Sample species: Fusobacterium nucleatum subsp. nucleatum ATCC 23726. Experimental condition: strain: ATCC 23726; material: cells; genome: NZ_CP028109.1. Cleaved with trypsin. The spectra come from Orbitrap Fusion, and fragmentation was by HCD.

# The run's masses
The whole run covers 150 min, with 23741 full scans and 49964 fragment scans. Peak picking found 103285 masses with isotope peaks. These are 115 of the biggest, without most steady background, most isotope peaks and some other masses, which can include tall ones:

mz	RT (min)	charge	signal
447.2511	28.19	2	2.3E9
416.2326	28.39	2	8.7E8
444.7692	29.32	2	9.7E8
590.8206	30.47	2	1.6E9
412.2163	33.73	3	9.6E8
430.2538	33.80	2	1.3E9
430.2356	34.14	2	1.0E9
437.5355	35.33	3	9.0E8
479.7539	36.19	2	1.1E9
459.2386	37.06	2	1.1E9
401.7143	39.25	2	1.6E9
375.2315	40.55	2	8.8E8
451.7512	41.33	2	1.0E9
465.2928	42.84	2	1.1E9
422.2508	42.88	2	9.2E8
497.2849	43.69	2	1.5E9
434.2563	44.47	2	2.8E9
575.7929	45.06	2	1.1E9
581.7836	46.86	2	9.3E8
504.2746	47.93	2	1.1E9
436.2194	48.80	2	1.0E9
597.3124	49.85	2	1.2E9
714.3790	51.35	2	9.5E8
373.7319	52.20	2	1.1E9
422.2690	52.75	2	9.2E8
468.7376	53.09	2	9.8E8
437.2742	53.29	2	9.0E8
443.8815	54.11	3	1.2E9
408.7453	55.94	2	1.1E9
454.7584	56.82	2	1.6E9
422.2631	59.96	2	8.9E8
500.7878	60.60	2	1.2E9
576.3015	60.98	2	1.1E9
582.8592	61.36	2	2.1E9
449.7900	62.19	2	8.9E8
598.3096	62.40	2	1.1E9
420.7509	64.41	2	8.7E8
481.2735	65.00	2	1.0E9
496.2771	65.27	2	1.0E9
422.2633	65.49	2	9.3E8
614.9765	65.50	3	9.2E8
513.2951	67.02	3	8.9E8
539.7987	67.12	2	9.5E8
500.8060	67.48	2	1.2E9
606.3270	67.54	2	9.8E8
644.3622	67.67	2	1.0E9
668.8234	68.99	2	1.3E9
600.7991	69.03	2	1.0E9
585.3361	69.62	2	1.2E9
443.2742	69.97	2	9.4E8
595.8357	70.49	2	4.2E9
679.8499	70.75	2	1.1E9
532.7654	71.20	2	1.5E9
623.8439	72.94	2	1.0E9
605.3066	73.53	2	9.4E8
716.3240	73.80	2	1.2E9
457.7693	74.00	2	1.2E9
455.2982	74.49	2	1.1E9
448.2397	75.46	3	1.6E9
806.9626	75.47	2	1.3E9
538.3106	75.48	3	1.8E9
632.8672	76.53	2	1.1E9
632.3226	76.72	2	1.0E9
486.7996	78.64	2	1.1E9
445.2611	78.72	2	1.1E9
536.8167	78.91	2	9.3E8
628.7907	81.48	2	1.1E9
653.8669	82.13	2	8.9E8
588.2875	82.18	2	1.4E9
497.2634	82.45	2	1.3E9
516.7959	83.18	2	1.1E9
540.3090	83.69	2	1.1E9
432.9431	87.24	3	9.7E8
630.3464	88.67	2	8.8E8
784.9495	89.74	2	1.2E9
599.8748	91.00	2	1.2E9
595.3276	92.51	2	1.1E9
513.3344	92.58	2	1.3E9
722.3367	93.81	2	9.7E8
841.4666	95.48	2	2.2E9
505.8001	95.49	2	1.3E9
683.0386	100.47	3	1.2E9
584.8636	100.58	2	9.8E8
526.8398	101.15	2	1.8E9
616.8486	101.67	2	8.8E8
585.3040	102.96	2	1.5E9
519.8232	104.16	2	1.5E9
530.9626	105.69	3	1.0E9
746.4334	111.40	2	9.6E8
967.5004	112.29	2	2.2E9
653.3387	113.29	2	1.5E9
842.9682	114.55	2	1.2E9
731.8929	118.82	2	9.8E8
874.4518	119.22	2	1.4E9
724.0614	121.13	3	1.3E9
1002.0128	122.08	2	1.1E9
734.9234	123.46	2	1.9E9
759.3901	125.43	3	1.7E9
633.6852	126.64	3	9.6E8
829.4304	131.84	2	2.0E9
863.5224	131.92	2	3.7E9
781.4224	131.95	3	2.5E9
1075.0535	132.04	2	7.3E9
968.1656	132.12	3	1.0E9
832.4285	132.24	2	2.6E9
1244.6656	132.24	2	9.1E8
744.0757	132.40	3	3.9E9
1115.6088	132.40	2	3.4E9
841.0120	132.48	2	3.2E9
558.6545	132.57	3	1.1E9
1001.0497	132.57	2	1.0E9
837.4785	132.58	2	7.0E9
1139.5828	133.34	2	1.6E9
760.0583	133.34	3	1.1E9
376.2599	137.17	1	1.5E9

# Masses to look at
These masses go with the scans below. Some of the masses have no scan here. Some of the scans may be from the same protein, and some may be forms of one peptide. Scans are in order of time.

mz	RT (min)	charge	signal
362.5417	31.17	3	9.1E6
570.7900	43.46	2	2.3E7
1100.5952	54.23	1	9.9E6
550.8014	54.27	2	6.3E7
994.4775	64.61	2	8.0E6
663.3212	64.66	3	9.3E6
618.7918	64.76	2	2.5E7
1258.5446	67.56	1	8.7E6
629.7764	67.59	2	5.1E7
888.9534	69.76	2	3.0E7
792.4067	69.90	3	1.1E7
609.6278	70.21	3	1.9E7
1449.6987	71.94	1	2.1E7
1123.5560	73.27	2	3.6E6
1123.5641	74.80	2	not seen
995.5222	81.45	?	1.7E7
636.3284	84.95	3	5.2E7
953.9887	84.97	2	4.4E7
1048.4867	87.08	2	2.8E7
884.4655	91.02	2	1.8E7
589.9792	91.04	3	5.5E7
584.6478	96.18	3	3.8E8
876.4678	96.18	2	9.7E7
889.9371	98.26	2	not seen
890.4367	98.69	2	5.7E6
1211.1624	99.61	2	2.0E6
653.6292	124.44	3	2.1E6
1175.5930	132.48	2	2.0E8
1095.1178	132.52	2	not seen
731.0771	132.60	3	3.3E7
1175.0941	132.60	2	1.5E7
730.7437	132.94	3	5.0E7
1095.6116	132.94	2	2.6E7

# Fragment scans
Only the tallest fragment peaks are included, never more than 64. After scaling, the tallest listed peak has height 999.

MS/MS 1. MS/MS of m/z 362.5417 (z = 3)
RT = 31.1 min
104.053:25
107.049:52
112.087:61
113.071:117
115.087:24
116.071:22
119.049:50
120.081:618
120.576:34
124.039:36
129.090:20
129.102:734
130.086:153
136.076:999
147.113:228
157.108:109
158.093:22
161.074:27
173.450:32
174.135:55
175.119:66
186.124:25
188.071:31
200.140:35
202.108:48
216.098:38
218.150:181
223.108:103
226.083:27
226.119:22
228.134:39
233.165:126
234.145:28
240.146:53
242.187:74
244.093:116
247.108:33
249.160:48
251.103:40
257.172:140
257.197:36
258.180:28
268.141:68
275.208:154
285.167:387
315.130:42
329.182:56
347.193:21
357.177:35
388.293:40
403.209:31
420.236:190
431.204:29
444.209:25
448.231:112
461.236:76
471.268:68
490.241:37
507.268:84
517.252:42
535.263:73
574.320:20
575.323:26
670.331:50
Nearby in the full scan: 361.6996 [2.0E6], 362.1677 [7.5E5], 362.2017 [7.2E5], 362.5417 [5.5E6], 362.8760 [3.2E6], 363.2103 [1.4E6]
Fragment assignments: 112.087 R-NH3 immonium, 129.102 y1-H2O, 130.086 y1-NH3, 136.076 Y immonium, 147.113 y1, 223.108 int. YS-CO, 242.187 int. LK, 251.103 int. YS, 257.172 a2, 257.197 y2-H2O, 258.180 y2-NH3, 268.141 b2-NH3, 275.208 y2, 285.167 b2, 388.293 y3, 420.236 a3, 431.204 b3-NH3, 448.231 b3, 507.268 a4, 517.252 b4-H2O, 535.263 b4
Rank 1: RQYSYLKK
Assignment confidence: confident

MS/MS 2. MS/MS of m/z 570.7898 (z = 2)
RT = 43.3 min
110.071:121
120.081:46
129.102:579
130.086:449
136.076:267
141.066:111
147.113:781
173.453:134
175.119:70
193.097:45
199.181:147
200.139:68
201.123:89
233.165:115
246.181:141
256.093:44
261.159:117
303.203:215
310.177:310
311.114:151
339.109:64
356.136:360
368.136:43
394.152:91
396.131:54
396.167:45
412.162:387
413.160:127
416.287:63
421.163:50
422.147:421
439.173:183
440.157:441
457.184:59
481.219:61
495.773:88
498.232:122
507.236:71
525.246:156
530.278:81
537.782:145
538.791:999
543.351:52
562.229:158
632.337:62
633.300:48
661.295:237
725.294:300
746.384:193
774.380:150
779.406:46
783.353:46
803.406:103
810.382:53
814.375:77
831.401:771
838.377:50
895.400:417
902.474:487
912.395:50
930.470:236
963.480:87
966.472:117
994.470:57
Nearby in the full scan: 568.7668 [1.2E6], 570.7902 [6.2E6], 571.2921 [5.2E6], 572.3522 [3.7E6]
Fragment assignments: 129.102 y1-H2O, 130.086 y1-NH3, 136.076 Y immonium, 147.113 y1, 246.181 y2, 303.203 y3, 416.287 y4, 498.232 b4-CH4SO, 538.791 parent-CH4SO++, 562.229 b4, 661.295 b5-CH4SO, 725.294 b5, 774.380 b6-CH4SO, 810.382 a6, 831.401 b7-CH4SO, 838.377 b6, 895.400 b7, 930.470 b8-CH4SO, 966.472 a8, 994.470 b8
Rank 1: RM[+15.9949]EEYLGVK
Assignment confidence: confident

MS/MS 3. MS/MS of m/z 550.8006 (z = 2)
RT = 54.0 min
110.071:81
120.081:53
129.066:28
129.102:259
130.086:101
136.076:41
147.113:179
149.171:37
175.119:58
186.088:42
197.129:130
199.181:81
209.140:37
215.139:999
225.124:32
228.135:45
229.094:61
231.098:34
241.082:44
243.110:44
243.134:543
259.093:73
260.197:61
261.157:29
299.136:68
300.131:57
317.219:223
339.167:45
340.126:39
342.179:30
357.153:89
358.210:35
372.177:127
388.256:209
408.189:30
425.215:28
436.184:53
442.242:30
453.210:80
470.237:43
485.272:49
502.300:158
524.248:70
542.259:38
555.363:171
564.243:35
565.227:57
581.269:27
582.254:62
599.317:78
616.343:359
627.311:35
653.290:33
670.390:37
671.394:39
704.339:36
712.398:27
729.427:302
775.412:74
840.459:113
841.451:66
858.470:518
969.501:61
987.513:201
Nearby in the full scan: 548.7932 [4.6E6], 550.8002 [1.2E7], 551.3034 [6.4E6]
Fragment assignments: 129.066 int. AG, 129.102 y1-H2O, 130.086 y1-NH3, 147.113 y1, 186.088 int. NA, 215.139 a2, 225.124 b2-H2O, 228.135 int. LN, 229.094 int. NN, 231.098 int. EE-CO, 241.082 int. EE-H2O, 243.110 int. NAG, 243.134 b2, 259.093 int. EE, 260.197 y2, 300.131 int. NNA, 317.219 y3, 342.179 int. LNN, 357.153 int. NNAG, 372.177 b3, 388.256 y4, 485.272 y5-NH3, 502.300 y5, 599.317 y6-NH3, 616.343 y6, 712.398 y7-NH3, 729.427 y7, 840.459 y8-H2O, 841.451 y8-NH3, 858.470 y8, 969.501 y9-H2O, 987.513 y9
Rank 1: LEELNNAGIK
Assignment confidence: confident

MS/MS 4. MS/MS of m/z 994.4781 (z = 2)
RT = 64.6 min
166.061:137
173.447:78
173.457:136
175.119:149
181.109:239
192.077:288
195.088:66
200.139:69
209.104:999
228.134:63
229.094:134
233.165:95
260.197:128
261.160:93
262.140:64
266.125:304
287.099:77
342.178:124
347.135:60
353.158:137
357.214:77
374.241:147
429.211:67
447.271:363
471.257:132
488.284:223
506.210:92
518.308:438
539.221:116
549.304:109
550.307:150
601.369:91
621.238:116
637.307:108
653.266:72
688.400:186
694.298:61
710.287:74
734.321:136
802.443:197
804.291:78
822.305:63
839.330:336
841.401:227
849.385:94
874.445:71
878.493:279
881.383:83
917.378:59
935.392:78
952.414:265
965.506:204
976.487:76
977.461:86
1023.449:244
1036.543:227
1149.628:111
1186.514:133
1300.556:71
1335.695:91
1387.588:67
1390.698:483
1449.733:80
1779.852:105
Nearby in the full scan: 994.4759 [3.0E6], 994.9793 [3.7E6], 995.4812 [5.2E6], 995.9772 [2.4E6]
Fragment assignments: 181.109 a2, 195.088 int. HG, 200.139 int. LN-CO, 209.104 b2, 228.134 int. LN, 229.094 int. NN, 260.197 y2, 266.125 b3, 342.178 int. LNN, 353.158 b4, 357.214 y3-NH3, 374.241 y3, 429.211 int. NSLN, 471.257 y4-NH3, 488.284 y4, 539.221 b6, 601.369 y5, 653.266 b7, 688.400 y6, 694.298 b14++, 710.287 b8, 802.443 y7, 822.305 b9-NH3, 839.330 b9, 935.392 b10-NH3, 952.414 b10, 965.506 y8, 1023.449 b11, 1036.543 y9, 1149.628 y10, 1186.514 b12, 1300.556 b13, 1335.695 y12, 1387.588 b14, 1449.733 y13, 1779.852 y17
Rank 1: AHGSGENGEIAYNSLNNIK
Assignment confidence: confident

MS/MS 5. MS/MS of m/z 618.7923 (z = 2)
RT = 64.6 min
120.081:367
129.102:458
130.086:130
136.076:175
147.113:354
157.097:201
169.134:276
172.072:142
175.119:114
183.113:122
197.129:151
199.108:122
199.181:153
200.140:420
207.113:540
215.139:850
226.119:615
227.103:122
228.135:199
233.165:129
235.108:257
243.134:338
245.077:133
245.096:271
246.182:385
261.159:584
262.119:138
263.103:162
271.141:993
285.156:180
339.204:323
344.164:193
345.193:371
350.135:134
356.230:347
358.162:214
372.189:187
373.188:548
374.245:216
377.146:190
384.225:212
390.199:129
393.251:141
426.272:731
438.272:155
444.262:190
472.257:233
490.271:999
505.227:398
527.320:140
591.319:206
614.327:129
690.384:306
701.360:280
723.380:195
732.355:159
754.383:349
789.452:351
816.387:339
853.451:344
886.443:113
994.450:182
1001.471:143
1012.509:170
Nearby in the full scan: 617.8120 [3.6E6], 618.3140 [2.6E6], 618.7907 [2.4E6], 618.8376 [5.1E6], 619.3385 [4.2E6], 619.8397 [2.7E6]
Fragment assignments: 120.081 F immonium, 129.102 y1-H2O, 130.086 y1-NH3, 147.113 y1, 215.139 a2, 243.134 b2, 261.159 y2, 358.162 b3, 372.189 y3-H2O, 377.146 int. DFN, 390.199 y3, 505.227 b4, 732.355 b6, 994.450 y8
Rank 1: LEDFNIDENK
Assignment confidence: confident
Likely interfering peptide: VGNIVYTPM[+15.9949]VK/2 at m/z 618.84, with 157.097 b2, 246.182 y2, 271.141 b3, 384.225 b4, 490.271 y4, 591.319 y5, 754.383 y6, 853.451 y7

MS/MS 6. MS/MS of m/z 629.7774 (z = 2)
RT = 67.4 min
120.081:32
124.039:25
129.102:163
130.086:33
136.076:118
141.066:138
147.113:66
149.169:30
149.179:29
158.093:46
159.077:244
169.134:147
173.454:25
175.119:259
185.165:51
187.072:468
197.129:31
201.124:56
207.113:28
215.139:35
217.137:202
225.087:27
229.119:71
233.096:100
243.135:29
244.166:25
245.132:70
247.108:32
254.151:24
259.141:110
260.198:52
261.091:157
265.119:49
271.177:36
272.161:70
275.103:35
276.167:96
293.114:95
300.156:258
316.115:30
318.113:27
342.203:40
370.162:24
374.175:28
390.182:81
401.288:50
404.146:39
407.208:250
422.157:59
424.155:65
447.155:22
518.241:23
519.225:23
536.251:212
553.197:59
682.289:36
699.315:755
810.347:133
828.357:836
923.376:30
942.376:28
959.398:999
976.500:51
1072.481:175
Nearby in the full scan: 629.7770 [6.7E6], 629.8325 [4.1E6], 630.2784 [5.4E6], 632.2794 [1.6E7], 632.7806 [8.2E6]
Fragment assignments: 136.076 Y immonium, 158.093 y1-NH3, 159.077 a2, 175.119 y1, 187.072 b2, 215.139 int. EI-CO, 217.137 int. IM-CO, 233.096 int. MT, 243.135 int. EI, 245.132 int. IM, 259.141 y2-NH3, 261.091 int. ME, 265.119 int. EY-CO, 272.161 a3, 275.103 int. EY-H2O, 276.167 y2, 293.114 int. EY, 300.156 b3, 374.175 int. EIM, 390.182 y3-NH3, 404.146 int. EYE-H2O, 407.208 y3, 422.157 int. EYE, 424.155 int. MEY, 518.241 y4-H2O, 519.225 y4-NH3, 536.251 y4, 553.197 int. MEYE, 682.289 y5-NH3, 699.315 y5, 810.347 y6-H2O, 828.357 y6, 942.376 y7-NH3, 959.398 y7, 1072.481 y8
Rank 1: GEIMEYEMTR
Assignment confidence: confident

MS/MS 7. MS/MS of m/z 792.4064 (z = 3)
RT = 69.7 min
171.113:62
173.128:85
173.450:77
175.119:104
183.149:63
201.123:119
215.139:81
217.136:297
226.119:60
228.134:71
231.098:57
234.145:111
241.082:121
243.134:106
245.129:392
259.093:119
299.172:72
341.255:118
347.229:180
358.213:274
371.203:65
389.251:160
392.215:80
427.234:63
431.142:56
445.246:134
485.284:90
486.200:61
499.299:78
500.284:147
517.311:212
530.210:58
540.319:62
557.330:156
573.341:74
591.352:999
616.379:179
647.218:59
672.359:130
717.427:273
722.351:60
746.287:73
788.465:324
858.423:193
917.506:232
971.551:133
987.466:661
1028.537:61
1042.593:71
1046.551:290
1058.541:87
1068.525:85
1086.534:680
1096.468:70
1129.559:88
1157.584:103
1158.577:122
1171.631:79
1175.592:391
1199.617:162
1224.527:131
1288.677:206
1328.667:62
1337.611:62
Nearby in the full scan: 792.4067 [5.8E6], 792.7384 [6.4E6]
Fragment assignments: 173.128 int. VT-CO, 201.123 int. VT, 215.139 int. IE-CO, 228.134 int. VQ, 231.098 int. EE-CO, 241.082 int. EE-H2O, 243.134 int. IE, 259.093 int. EE, 341.255 b3, 371.203 int. QNK, 389.251 y3, 431.142 int. N[+0.9840]GEE, 499.299 y4-H2O, 500.284 y4-NH3, 517.311 y4, 557.330 b5, 616.379 y5, 672.359 b6, 717.427 y6, 788.465 y7, 858.423 b8, 917.506 y8, 987.466 b9, 1028.537 y9-H2O, 1046.551 y9, 1058.541 a10, 1068.525 b10-H2O, 1086.534 b10, 1157.584 y10-H2O, 1158.577 y10-H2O M+1, 1171.631 a11, 1175.592 y10, 1199.617 b11, 1288.677 y11, 1328.667 b12
Rank 1: KLVTDN[+0.9840]GEEVIEEEATVQNKK with an M+1 precursor
Assignment confidence: probable

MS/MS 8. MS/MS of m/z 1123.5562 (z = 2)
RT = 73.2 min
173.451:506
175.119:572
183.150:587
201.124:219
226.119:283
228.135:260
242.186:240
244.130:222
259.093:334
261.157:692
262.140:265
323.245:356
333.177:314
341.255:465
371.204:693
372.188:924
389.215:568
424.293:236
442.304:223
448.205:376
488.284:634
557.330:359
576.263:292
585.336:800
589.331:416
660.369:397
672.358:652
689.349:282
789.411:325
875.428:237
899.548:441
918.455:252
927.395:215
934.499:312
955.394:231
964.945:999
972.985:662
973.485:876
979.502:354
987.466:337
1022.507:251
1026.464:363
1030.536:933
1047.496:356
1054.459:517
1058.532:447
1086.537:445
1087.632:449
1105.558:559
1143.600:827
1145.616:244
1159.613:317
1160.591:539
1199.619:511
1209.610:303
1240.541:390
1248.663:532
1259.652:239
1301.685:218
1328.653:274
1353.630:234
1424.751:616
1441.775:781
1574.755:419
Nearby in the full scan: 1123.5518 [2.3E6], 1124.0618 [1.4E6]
Fragment assignments: 242.186 b2, 244.130 y2-NH3, 261.157 y2, 323.245 b3-H2O, 341.255 b3, 371.204 y3-H2O, 372.188 y3-NH3, 389.215 y3, 424.293 b4-H2O, 442.304 b4, 488.284 y4, 557.330 b5, 589.331 y5, 660.369 y6, 672.358 b6, 789.411 y7, 918.455 y8, 987.466 b9, 1047.496 y9, 1058.532 a10, 1086.537 b10, 1160.591 y10, 1199.619 b11, 1259.652 y11, 1328.653 b12, 1574.755 y14
Rank 1: KLVTDN[+0.9840]GEEVIEEEATVQNK
Assignment confidence: confident

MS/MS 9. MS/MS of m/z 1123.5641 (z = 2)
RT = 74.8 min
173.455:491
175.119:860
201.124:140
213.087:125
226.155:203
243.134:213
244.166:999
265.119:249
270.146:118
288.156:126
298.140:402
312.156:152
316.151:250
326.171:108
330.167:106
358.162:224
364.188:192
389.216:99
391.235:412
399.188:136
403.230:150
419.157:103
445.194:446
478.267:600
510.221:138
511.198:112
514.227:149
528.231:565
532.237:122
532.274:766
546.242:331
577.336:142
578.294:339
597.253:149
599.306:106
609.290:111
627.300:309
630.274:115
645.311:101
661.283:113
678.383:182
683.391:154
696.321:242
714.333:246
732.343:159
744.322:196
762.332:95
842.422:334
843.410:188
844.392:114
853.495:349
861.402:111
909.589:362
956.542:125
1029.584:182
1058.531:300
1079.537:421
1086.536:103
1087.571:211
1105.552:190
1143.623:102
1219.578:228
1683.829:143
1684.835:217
Fragment assignments: 389.216 y3, 1058.531 a10, 1086.536 b10
Rank 1: KLVTDN[+0.9840]GEEVIEEEATVQNK
Assignment confidence: unlikely
Next best: KLVTDNGEEVIEEEATVQNK with an M+1 precursor - unlikely; VNGPNTMPFVAAKTAEINTDR - unlikely

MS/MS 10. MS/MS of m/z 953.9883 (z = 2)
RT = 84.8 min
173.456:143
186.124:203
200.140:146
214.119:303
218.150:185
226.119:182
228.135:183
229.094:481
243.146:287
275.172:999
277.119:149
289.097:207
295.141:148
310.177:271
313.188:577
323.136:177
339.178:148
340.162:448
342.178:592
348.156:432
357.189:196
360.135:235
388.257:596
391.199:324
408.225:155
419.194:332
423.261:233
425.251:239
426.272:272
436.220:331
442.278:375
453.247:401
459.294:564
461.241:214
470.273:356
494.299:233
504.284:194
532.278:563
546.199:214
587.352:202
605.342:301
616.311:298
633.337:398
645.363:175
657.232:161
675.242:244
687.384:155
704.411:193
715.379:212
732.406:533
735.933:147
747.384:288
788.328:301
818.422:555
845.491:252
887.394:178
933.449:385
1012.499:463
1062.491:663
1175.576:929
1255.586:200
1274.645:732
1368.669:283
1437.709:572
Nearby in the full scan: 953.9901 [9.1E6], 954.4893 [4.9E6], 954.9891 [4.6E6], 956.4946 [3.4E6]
Fragment assignments: 200.140 y2-H2O, 218.150 y2, 226.119 b2-NH3, 228.135 int. NL, 229.094 int. NN, 243.146 b2, 275.172 y3, 289.097 int. C[+57.0215]Q, 339.178 b3-H2O, 340.162 b3-NH3, 342.178 int. NNL, 357.189 b3, 360.135 int. AC[+57.0215]Q, 388.257 y4, 391.199 int. NLY, 442.278 a4, 453.247 b4-NH3, 459.294 y5, 470.273 b4, 587.352 y6, 605.342 a5, 616.311 b5-NH3, 633.337 b5, 704.411 a6, 715.379 b6-NH3, 732.406 b6, 747.384 y7, 818.422 y8, 845.491 b7, 933.449 y9, 1062.491 y10, 1175.576 y11, 1274.645 y12, 1437.709 y13
Rank 1: KNNLYVIEDAC[+57.0215]QAIGAK
Assignment confidence: confident
Likely interfering peptide: NVVLILNEPSHNPTGFR/2 at m/z 954.01, with 214.119 b2, 313.188 b3, 426.272 b4, 1012.499 y9, 1255.586 y11, 1368.669 y12

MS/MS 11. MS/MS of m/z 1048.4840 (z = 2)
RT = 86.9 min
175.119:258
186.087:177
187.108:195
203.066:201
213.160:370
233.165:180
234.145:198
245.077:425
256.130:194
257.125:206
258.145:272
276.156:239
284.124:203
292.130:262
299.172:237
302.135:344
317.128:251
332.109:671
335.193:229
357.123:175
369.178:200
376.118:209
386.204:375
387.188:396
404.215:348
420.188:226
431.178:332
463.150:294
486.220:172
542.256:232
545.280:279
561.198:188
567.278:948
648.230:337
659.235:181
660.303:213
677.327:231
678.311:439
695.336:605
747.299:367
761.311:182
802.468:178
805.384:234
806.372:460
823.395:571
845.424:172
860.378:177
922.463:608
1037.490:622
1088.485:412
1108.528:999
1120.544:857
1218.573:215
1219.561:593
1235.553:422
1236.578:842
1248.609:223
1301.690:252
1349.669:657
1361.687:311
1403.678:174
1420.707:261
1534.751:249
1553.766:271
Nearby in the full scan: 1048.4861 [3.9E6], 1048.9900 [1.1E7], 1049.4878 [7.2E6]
Fragment assignments: 186.087 int. NA, 187.108 b2, 245.077 int. DE, 257.125 int. QQ, 258.145 y2-H2O, 276.156 y2, 284.124 b3-H2O, 292.130 int. QY, 299.172 int. NAL, 302.135 b3, 317.128 int. MNA, 332.109 int. SDE, 376.118 int. DEM, 386.204 y3-H2O, 387.188 y3-NH3, 404.215 y3, 420.188 int. QQY, 431.178 b4, 463.150 int. SDEM, 567.278 y4, 659.235 b6-NH3, 677.327 y5-H2O, 678.311 y5-NH3, 695.336 y5, 747.299 b7, 805.384 y6-H2O, 806.372 y6-NH3, 823.395 y6, 860.378 b8, 922.463 y7, 1037.490 y8, 1108.528 y9, 1218.573 y10-H2O, 1219.561 y10-NH3, 1236.578 y10, 1349.669 y11, 1403.678 y12-NH3, 1420.707 y12, 1534.751 y13
Rank 1: VSDEMNALQADVQQYQEK
Assignment confidence: confident
Likely interfering peptide: SDDRTGEVVEFPVTLDTSK/2 at m/z 1048.01, with 203.066 b2, 234.145 y2, 335.193 y3, 761.311 b7, 1088.485 b10, 1235.553 b11

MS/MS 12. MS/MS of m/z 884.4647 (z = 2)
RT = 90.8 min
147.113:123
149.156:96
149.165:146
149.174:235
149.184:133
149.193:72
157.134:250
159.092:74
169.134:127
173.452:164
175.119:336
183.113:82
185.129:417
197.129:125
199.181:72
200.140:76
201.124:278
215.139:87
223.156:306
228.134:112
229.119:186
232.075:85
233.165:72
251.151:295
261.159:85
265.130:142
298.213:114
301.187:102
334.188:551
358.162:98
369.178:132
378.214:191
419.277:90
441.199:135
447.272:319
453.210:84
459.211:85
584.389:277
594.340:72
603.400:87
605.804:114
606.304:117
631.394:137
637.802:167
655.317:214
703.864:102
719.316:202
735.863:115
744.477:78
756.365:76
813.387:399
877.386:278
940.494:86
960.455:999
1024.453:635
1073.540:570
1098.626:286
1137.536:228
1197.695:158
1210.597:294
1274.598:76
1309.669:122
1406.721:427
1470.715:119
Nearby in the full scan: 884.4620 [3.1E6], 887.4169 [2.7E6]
Fragment assignments: 157.134 a2, 175.119 y1, 185.129 b2, 298.213 b3, 334.188 int. PVH, 447.272 int. IPVH, 594.340 int. PVHIF, 603.400 a6, 605.804 y11-CH4SO++, 606.304 y11-CH4SO++ M+1, 631.394 b6, 637.802 y11++, 655.317 y6-CH4SO, 703.864 y13-CH4SO++, 719.316 y6, 735.863 y13++, 744.477 b7, 756.365 y7-CH4SO, 813.387 y8-CH4SO, 877.386 y8, 960.455 y9-CH4SO, 1024.453 y9, 1073.540 y10-CH4SO, 1137.536 y10, 1210.597 y11-CH4SO, 1274.598 y11, 1309.669 y12-CH4SO, 1406.721 y13-CH4SO, 1470.715 y13
Rank 1: AIIPVHIFGTPANM[+15.9949]DR
Assignment confidence: confident

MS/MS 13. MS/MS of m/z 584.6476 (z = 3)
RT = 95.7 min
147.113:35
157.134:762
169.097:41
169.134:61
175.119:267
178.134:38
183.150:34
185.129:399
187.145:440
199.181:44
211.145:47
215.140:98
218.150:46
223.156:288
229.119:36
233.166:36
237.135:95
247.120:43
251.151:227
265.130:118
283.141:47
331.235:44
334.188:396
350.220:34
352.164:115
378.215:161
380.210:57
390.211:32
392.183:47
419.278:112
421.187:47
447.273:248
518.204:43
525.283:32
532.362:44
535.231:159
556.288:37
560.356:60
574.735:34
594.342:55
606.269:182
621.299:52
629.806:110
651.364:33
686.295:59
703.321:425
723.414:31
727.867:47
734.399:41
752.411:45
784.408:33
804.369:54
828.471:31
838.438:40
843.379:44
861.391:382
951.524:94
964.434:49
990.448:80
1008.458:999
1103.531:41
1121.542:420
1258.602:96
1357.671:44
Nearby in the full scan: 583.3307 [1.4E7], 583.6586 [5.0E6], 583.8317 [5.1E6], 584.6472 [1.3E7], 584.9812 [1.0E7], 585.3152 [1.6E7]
Against scan 12, the neutral mass is about 15.99 Da lighter. The peaks in common include that scan's b2 and y1. Shifted by that mass: that scan's y6 to 703.321, y8 to 861.391, y9 to 1008.458, y10 to 1121.542, y11 to 1258.602.
Fragment assignments: 157.134 a2, 169.097 int. PA, 175.119 y1, 183.150 int. IP-CO, 185.129 b2, 211.145 int. IP, 223.156 int. HI-CO, 237.135 int. VH, 251.151 int. HI, 283.141 int. PAN, 334.188 int. PVH, 350.220 int. VHI, 352.164 y6++, 421.187 y3, 447.273 int. IPVH, 518.204 y4-NH3, 535.231 y4, 594.342 int. PVHIF, 606.269 y5, 629.806 y11++, 651.364 int. PVHIFG, 686.295 y6-NH3, 703.321 y6, 727.867 y13++, 784.408 y14++, 804.369 y7, 843.379 y8-H2O, 861.391 y8, 990.448 y9-H2O, 1008.458 y9, 1103.531 y10-H2O, 1121.542 y10, 1258.602 y11, 1357.671 y12
Rank 1: AIIPVHIFGTPANMDR
Assignment confidence: confident

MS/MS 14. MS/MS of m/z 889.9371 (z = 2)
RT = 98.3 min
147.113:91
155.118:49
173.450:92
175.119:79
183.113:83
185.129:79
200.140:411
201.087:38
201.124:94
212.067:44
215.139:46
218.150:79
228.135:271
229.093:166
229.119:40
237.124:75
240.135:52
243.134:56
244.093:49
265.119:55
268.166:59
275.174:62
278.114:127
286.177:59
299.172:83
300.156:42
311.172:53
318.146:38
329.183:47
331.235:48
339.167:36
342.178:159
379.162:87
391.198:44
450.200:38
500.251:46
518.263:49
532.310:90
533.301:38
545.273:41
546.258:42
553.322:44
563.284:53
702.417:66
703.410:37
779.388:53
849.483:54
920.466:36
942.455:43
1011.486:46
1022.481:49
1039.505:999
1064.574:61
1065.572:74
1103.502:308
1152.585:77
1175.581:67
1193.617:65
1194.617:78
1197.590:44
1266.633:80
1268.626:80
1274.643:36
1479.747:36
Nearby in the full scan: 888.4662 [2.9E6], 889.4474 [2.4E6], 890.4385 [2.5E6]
Against scan 10, the neutral mass is about 128.10 Da lighter. Recurring here: that scan's y2, y3, y11 and y12. Moved by the same mass: scan 10's b3 to 229.093 (b2 here), b4 to 342.178 (b3 here).
Fragment assignments: 147.113 y1, 200.140 y2-H2O, 201.124 y2-NH3, 212.067 b2-NH3, 218.150 y2, 229.093 b2, 275.174 y3, 342.178 b3, 1175.581 y11, 1274.643 y12
Rank 1: NNLYVIEDAC[+57.0215]QAIGAK
Assignment confidence: probable
Next best: LATYNIPYGAYM[+15.9949]MVR - unlikely

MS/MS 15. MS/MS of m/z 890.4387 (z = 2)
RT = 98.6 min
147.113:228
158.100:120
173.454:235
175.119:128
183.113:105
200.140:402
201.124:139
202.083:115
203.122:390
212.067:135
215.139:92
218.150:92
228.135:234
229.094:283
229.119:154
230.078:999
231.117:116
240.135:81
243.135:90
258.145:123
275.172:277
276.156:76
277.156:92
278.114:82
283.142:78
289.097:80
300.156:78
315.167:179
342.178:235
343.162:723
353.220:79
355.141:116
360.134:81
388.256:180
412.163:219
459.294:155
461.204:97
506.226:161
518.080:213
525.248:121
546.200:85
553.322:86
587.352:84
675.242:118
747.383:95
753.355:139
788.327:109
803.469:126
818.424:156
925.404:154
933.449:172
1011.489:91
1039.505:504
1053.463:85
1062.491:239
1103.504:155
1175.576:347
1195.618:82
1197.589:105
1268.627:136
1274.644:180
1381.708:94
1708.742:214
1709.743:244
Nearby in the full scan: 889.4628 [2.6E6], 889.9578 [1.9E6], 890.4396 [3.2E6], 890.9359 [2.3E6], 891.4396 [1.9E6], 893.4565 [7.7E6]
Compared with scan 14, this peptide measures about 1.00 Da heavier. Recurring here: scan 14's y1, y2, y3, y11 and y12.
Fragment assignments: 147.113 y1, 200.140 y2-H2O, 201.124 y2-NH3, 202.083 a2, 212.067 b2-H2O, 215.139 int. IE-CO, 218.150 y2, 228.135 int. NL, 230.078 b2, 243.135 int. IE, 258.145 y3-NH3, 275.172 y3, 277.156 int. LY, 289.097 int. C[+57.0215]Q, 315.167 a3, 343.162 b3, 360.134 int. AC[+57.0215]Q, 388.256 y4, 459.294 y5, 506.226 b4, 587.352 y6, 747.383 y7, 818.424 y8, 933.449 y9, 1062.491 y10, 1175.576 y11, 1274.644 y12
Rank 1: N[+0.9840]NLYVIEDAC[+57.0215]QAIGAK
Assignment confidence: possible
Next best: NN[+0.9840]LYVIEDAC[+57.0215]QAIGAK - possible

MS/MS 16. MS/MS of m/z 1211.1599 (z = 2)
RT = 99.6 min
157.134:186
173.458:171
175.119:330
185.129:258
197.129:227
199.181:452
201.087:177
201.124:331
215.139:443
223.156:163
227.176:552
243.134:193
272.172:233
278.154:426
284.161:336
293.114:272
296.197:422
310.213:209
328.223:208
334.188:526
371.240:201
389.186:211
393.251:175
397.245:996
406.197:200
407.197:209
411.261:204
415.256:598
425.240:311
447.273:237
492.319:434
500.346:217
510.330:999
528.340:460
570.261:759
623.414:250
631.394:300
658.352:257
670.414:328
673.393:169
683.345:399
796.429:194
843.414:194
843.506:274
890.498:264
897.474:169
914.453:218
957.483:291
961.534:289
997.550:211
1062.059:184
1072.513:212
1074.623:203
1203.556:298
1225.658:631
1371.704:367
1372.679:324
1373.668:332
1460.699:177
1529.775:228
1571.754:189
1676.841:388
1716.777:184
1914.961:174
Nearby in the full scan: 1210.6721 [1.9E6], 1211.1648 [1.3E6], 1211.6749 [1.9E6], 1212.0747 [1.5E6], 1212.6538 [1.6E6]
Fragment assignments: 157.134 a2, 185.129 b2, 201.124 y2-NH3, 631.394 b6, 843.506 y7, 1062.059 y19++, 1371.704 y12, 1529.775 y14, 1676.841 y15
Rank 1: AIIPVHIFGTPANMDRINEIAK with an M+1 precursor
Assignment confidence: probable

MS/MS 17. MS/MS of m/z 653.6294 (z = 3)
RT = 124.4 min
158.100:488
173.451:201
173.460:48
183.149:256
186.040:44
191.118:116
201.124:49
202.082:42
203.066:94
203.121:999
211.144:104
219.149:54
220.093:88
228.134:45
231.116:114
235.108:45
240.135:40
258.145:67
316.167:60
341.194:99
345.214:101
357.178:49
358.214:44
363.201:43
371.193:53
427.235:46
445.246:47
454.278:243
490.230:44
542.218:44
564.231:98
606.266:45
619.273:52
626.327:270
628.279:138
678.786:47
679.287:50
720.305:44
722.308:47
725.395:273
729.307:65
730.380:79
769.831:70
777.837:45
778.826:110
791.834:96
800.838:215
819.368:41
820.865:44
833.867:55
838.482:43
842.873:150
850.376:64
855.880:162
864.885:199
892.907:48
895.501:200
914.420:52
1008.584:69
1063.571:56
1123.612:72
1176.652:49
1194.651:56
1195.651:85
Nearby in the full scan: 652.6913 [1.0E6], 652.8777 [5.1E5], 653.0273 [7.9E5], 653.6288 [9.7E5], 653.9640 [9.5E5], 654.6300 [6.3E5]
Fragment assignments: no assignments
Rank 1: unassigned

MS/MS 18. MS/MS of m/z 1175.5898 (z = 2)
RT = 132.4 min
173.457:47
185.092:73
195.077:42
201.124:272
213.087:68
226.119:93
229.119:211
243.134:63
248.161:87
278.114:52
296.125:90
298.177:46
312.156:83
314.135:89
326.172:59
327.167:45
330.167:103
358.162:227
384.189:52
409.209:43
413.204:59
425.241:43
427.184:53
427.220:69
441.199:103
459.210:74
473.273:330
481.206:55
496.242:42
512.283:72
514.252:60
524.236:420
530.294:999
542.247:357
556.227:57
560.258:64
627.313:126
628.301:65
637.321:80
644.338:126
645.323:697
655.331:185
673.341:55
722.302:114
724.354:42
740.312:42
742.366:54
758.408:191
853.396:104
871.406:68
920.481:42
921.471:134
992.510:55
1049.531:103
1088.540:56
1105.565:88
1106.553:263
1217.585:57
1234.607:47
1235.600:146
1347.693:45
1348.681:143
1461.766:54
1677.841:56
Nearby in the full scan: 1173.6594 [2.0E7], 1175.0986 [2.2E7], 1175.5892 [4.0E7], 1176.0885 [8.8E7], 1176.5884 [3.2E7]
Fragment assignments: 201.124 a2, 226.119 int. PQ, 229.119 b2, 243.134 int. IE, 248.161 y2, 327.167 int. PQT, 330.167 a3, 358.162 b3, 384.189 int. GPQT, 441.199 b4-H2O, 459.210 b4, 473.273 y4, 512.283 y5-H2O, 530.294 y5, 542.247 b5-H2O, 560.258 b5, 627.313 y6-H2O, 628.301 y6-NH3, 645.323 y6, 655.331 b6-H2O, 673.341 b6, 742.366 b7-H2O, 758.408 y7, 871.406 b8-H2O, 921.471 y8, 992.510 y9, 1049.531 y10, 1088.540 y11-H2O, 1106.553 y11, 1217.585 y12-H2O, 1235.600 y12, 1348.681 y13, 1461.766 y14, 1677.841 y16
Rank 1: DIETTISEILEGGAYIN[+0.9840]GPQTK
Assignment confidence: confident

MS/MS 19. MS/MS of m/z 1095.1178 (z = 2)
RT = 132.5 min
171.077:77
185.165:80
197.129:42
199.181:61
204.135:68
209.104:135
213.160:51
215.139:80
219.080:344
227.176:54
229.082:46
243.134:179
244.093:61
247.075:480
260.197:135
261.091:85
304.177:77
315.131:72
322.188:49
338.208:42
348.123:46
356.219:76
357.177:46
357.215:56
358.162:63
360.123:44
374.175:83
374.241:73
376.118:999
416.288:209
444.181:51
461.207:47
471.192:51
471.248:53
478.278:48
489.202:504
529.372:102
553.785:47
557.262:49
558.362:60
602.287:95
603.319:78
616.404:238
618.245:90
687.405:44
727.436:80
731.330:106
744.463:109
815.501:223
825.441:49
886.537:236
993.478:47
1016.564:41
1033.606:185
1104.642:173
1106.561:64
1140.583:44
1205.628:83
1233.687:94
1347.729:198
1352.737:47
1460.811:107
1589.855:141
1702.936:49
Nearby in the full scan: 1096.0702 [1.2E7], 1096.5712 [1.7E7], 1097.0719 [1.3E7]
Fragment assignments: 204.135 y2, 209.104 b2, 304.177 b3-H2O, 322.188 b3, 357.215 y4-NH3, 374.241 y4, 478.278 b5, 553.785 b12++, 558.362 y6, 603.319 b13++, 687.405 y7, 993.478 b11, 1106.561 b12, 1205.628 b13
Rank 1: HAIGVGNGTDALVIALEALGIGK
Assignment confidence: probable
Likely interfering peptide: DMELIELNEAFAAQSLGVIK/2 at m/z 1096.07, with 247.075 b2, 260.197 y2, 376.118 b3, 416.288 y4, 489.202 b4, 529.372 y5, 602.287 b5, 616.404 y6, 731.330 b6, 744.463 y7, 815.501 y8, 886.537 y9, 1033.606 y10, 1104.642 y11, 1233.687 y12, 1347.729 y13, 1460.811 y14, 1589.855 y15, 1702.936 y16

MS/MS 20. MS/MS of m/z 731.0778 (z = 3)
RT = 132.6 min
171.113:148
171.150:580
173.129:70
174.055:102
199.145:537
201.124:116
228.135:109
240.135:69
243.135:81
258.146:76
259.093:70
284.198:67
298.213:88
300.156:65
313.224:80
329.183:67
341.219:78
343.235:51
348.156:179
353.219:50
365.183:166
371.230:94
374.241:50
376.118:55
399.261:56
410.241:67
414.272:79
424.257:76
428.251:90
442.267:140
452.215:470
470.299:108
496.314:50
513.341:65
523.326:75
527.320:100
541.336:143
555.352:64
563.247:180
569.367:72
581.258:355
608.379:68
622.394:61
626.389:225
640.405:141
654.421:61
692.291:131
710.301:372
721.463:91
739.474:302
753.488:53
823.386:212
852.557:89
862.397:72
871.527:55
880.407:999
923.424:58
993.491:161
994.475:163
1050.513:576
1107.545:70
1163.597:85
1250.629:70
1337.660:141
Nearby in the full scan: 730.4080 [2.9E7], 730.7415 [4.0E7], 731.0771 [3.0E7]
Fragment assignments: 374.241 y4, 470.299 y5-NH3, 541.336 y6-NH3, 871.527 y9, 923.424 b10, 1107.545 b12
Rank 1: HAIGVGN[+0.9840]GTDALVIALEALGIGK with an M+1 precursor
Assignment confidence: possible

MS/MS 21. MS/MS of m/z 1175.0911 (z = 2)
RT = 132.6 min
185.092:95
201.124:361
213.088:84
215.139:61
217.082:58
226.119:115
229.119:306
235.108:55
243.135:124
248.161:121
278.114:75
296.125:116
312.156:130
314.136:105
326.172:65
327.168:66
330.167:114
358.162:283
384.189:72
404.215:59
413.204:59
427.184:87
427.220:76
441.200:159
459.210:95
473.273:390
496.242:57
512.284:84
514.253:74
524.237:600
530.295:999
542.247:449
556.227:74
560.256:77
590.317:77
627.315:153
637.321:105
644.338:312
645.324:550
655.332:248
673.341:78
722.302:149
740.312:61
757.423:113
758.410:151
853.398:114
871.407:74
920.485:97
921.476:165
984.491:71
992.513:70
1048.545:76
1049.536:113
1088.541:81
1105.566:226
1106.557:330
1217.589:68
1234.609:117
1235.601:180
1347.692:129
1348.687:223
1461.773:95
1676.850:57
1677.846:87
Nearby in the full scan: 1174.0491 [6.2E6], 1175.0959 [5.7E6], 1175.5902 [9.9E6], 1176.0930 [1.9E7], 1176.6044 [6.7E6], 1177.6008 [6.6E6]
Relative to scan 18, the neutral mass is about 1.00 Da lighter. Shared peaks include that scan's b2, b3, b4, b5, b6, y2, y4 and y5. Shifted by that mass: that scan's y6 to 644.338, y7 to 757.423, y8 to 920.485, y10 to 1048.545, y11 to 1105.566.
Fragment assignments: 201.124 a2, 215.139 int. TI, 217.082 int. SE, 226.119 int. PQ, 229.119 b2, 235.108 int. AY, 243.135 int. IE, 248.161 y2, 327.168 int. PQT, 330.167 a3, 358.162 b3, 384.189 int. GPQT, 441.200 b4-H2O, 459.210 b4, 473.273 y4, 512.284 y5-H2O, 530.295 y5, 542.247 b5-H2O, 560.256 b5, 627.315 y6-NH3, 644.338 y6, 655.332 b6-H2O, 673.341 b6, 757.423 y7, 871.407 b8-H2O, 920.485 y8, 984.491 b9-H2O, 1048.545 y10, 1088.541 y11-NH3, 1105.566 y11, 1217.589 y12-NH3, 1234.609 y12, 1347.692 y13, 1676.850 y16, 1677.846 y16 M+1
Rank 1: DIETTISEILEGGAYINGPQTK
Assignment confidence: confident

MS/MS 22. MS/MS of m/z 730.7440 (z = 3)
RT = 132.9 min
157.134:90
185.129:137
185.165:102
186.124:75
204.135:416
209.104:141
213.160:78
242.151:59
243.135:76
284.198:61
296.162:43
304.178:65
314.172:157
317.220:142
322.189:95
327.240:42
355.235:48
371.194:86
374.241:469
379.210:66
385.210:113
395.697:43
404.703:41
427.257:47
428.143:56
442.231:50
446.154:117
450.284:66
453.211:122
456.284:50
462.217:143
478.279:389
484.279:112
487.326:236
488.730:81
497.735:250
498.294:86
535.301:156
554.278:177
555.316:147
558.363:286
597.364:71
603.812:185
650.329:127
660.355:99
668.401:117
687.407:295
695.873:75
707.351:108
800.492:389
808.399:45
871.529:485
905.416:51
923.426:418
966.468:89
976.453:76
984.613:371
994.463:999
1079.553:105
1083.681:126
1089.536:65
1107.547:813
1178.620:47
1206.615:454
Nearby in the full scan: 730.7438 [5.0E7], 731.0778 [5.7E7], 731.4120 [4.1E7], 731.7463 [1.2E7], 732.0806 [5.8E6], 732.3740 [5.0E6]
Compared with scan 19, the neutral mass is about 0.99 Da heavier. Shared peaks include that scan's b2, b3, b5, y2, y4, y6 and y7. Shifted by that mass, divided by the ion's charge: that scan's b11 to 994.463, b12 to 1107.547, b12++ to 554.278, b13 to 1206.615, b13++ to 603.812.
Fragment assignments: 157.134 int. AI-CO, 185.129 int. AI, 185.165 int. LV-CO, 186.124 y2-H2O, 204.135 y2, 209.104 b2, 213.160 int. LV, 242.151 int. AIG, 243.135 int. LE, 284.198 int. ALV, 296.162 int. ALE-H2O, 304.178 b3-H2O, 314.172 int. ALE, 317.220 y3, 322.189 b3, 355.235 int. ALGI, 371.194 int. EALG, 374.241 y4, 379.210 b4, 385.210 int. ALEA, 395.697 b9-H2O++, 404.703 b9++, 427.257 int. IALE, 450.284 a5, 453.211 b10-H2O++, 462.217 b10++, 478.279 b5, 487.326 y5, 488.730 b11-H2O++, 497.735 b11++, 535.301 b6, 554.278 b12++, 558.363 y6, 603.812 b13++, 650.329 b7, 660.355 b14++, 687.407 y7, 695.873 b15++, 707.351 b8, 800.492 y8, 808.399 b9, 871.529 y9, 905.416 b10-H2O, 923.426 b10, 966.468 a11, 976.453 b11-H2O, 984.613 y10, 994.463 b11, 1079.553 a12, 1083.681 y11, 1089.536 b12-H2O, 1107.547 b12, 1178.620 a13, 1206.615 b13
Rank 1: HAIGVGN[+0.9840]GTDALVIALEALGIGK
Assignment confidence: confident

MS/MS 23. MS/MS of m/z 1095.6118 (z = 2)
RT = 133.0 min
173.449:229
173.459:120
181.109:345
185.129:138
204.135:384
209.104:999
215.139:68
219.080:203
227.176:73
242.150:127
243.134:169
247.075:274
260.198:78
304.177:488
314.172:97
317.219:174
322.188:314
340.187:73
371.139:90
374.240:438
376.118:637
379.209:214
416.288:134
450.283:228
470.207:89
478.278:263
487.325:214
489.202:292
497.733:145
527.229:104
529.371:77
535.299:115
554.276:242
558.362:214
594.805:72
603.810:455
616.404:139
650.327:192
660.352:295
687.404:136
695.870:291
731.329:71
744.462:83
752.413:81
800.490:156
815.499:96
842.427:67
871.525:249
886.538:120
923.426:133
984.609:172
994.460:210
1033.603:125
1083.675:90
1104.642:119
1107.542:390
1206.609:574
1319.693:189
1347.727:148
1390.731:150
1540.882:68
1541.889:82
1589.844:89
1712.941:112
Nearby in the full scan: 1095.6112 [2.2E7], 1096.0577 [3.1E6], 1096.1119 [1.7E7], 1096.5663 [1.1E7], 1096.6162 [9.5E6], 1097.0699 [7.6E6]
Same neutral mass as scan 22, in a different charge state and at about the same time. The peaks in common include scan 22's y4, y5, y6, y7, y8, y9, y10 and y11.
Fragment assignments: 181.109 a2, 185.129 int. AI, 204.135 y2, 209.104 b2, 215.139 int. LE-CO, 242.150 int. AIG, 243.134 int. LE, 304.177 b3-H2O, 314.172 int. ALE, 317.219 y3, 322.188 b3, 374.240 y4, 379.209 b4, 450.283 a5, 478.278 b5, 487.325 y5, 497.733 b11++, 535.299 b6, 554.276 b12++, 558.362 y6, 594.805 b13-H2O++, 603.810 b13++, 650.327 b7, 660.352 b14++, 687.404 y7, 695.870 b15++, 752.413 b16++, 800.490 y8, 871.525 y9, 923.426 b10, 984.609 y10, 994.460 b11, 1083.675 y11, 1107.542 b12, 1206.609 b13, 1319.693 b14, 1390.731 b15, 1712.941 y18
Rank 1: HAIGVGN[+0.9840]GTDALVIALEALGIGK
Assignment confidence: confident

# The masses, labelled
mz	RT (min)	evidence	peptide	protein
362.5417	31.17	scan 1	RQYSYLKK	degT
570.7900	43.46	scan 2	RM[+15.9949]EEYLGVK	degT
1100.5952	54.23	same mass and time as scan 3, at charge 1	LEELNNAGIK	Lipoprotein (D5REK5)
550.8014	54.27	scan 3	LEELNNAGIK	Lipoprotein (D5REK5)
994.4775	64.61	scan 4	AHGSGENGEIAYNSLNNIK	degT
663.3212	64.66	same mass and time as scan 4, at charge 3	AHGSGENGEIAYNSLNNIK	degT
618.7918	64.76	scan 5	LEDFNIDENK	degT
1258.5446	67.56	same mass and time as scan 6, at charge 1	GEIMEYEMTR	Lipoprotein (D5REK5)
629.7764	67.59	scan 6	GEIMEYEMTR	Lipoprotein (D5REK5)
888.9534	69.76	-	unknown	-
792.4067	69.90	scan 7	KLVTDN[+0.9840]GEEVIEEEATVQNKK with an M+1 precursor	Lipoprotein (D5REK5)
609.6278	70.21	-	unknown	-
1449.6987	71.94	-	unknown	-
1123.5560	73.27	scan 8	KLVTDN[+0.9840]GEEVIEEEATVQNK	Lipoprotein (D5REK5)
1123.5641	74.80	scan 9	KLVTDN[+0.9840]GEEVIEEEATVQNK (only a guess)	Lipoprotein (D5REK5), if the peptide is right
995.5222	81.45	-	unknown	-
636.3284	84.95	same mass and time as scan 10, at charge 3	KNNLYVIEDAC[+57.0215]QAIGAK	degT
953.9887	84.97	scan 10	KNNLYVIEDAC[+57.0215]QAIGAK	degT
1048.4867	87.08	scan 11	VSDEMNALQADVQQYQEK	Lipoprotein (D5REK5)
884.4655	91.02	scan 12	AIIPVHIFGTPANM[+15.9949]DR	degT
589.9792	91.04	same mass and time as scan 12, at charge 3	AIIPVHIFGTPANM[+15.9949]DR	degT
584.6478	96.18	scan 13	AIIPVHIFGTPANMDR	degT
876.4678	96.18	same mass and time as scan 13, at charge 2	AIIPVHIFGTPANMDR	degT
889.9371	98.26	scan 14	NNLYVIEDAC[+57.0215]QAIGAK	degT
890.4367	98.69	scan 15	N[+0.9840]NLYVIEDAC[+57.0215]QAIGAK (site uncertain)	degT
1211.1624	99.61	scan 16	AIIPVHIFGTPANMDRINEIAK with an M+1 precursor	degT
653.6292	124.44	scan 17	unknown	-
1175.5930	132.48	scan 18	DIETTISEILEGGAYIN[+0.9840]GPQTK	degT
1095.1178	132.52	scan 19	HAIGVGNGTDALVIALEALGIGK	degT
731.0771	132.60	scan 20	HAIGVGN[+0.9840]GTDALVIALEALGIGK with an M+1 precursor (only a guess)	degT, if the peptide is right
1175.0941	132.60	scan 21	DIETTISEILEGGAYINGPQTK	degT
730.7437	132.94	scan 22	HAIGVGN[+0.9840]GTDALVIALEALGIGK	degT
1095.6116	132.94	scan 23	HAIGVGN[+0.9840]GTDALVIALEALGIGK	degT

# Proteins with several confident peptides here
- Scans 1, 2, 4, 5, 10, 12, 13, 14, 15, 16, 18, 19, 21, 22 and 23: 10 peptides of DegT/DnrJ/EryC1/StrS aminotransferase family protein (degT, D5RFH1). These scans cover residues 17-46, 51-82, 114-123, 134-172 and 220-238 of its 402 residues. Scan 20 may belong here too.
- Scans 3, 6, 7, 8 and 11: 5 peptides of Lipoprotein (HMPREF0397_1640, D5REK5). These scans cover residues 51-71, 79-106 and 120-129 of its 129 residues. Scan 9 may belong here too.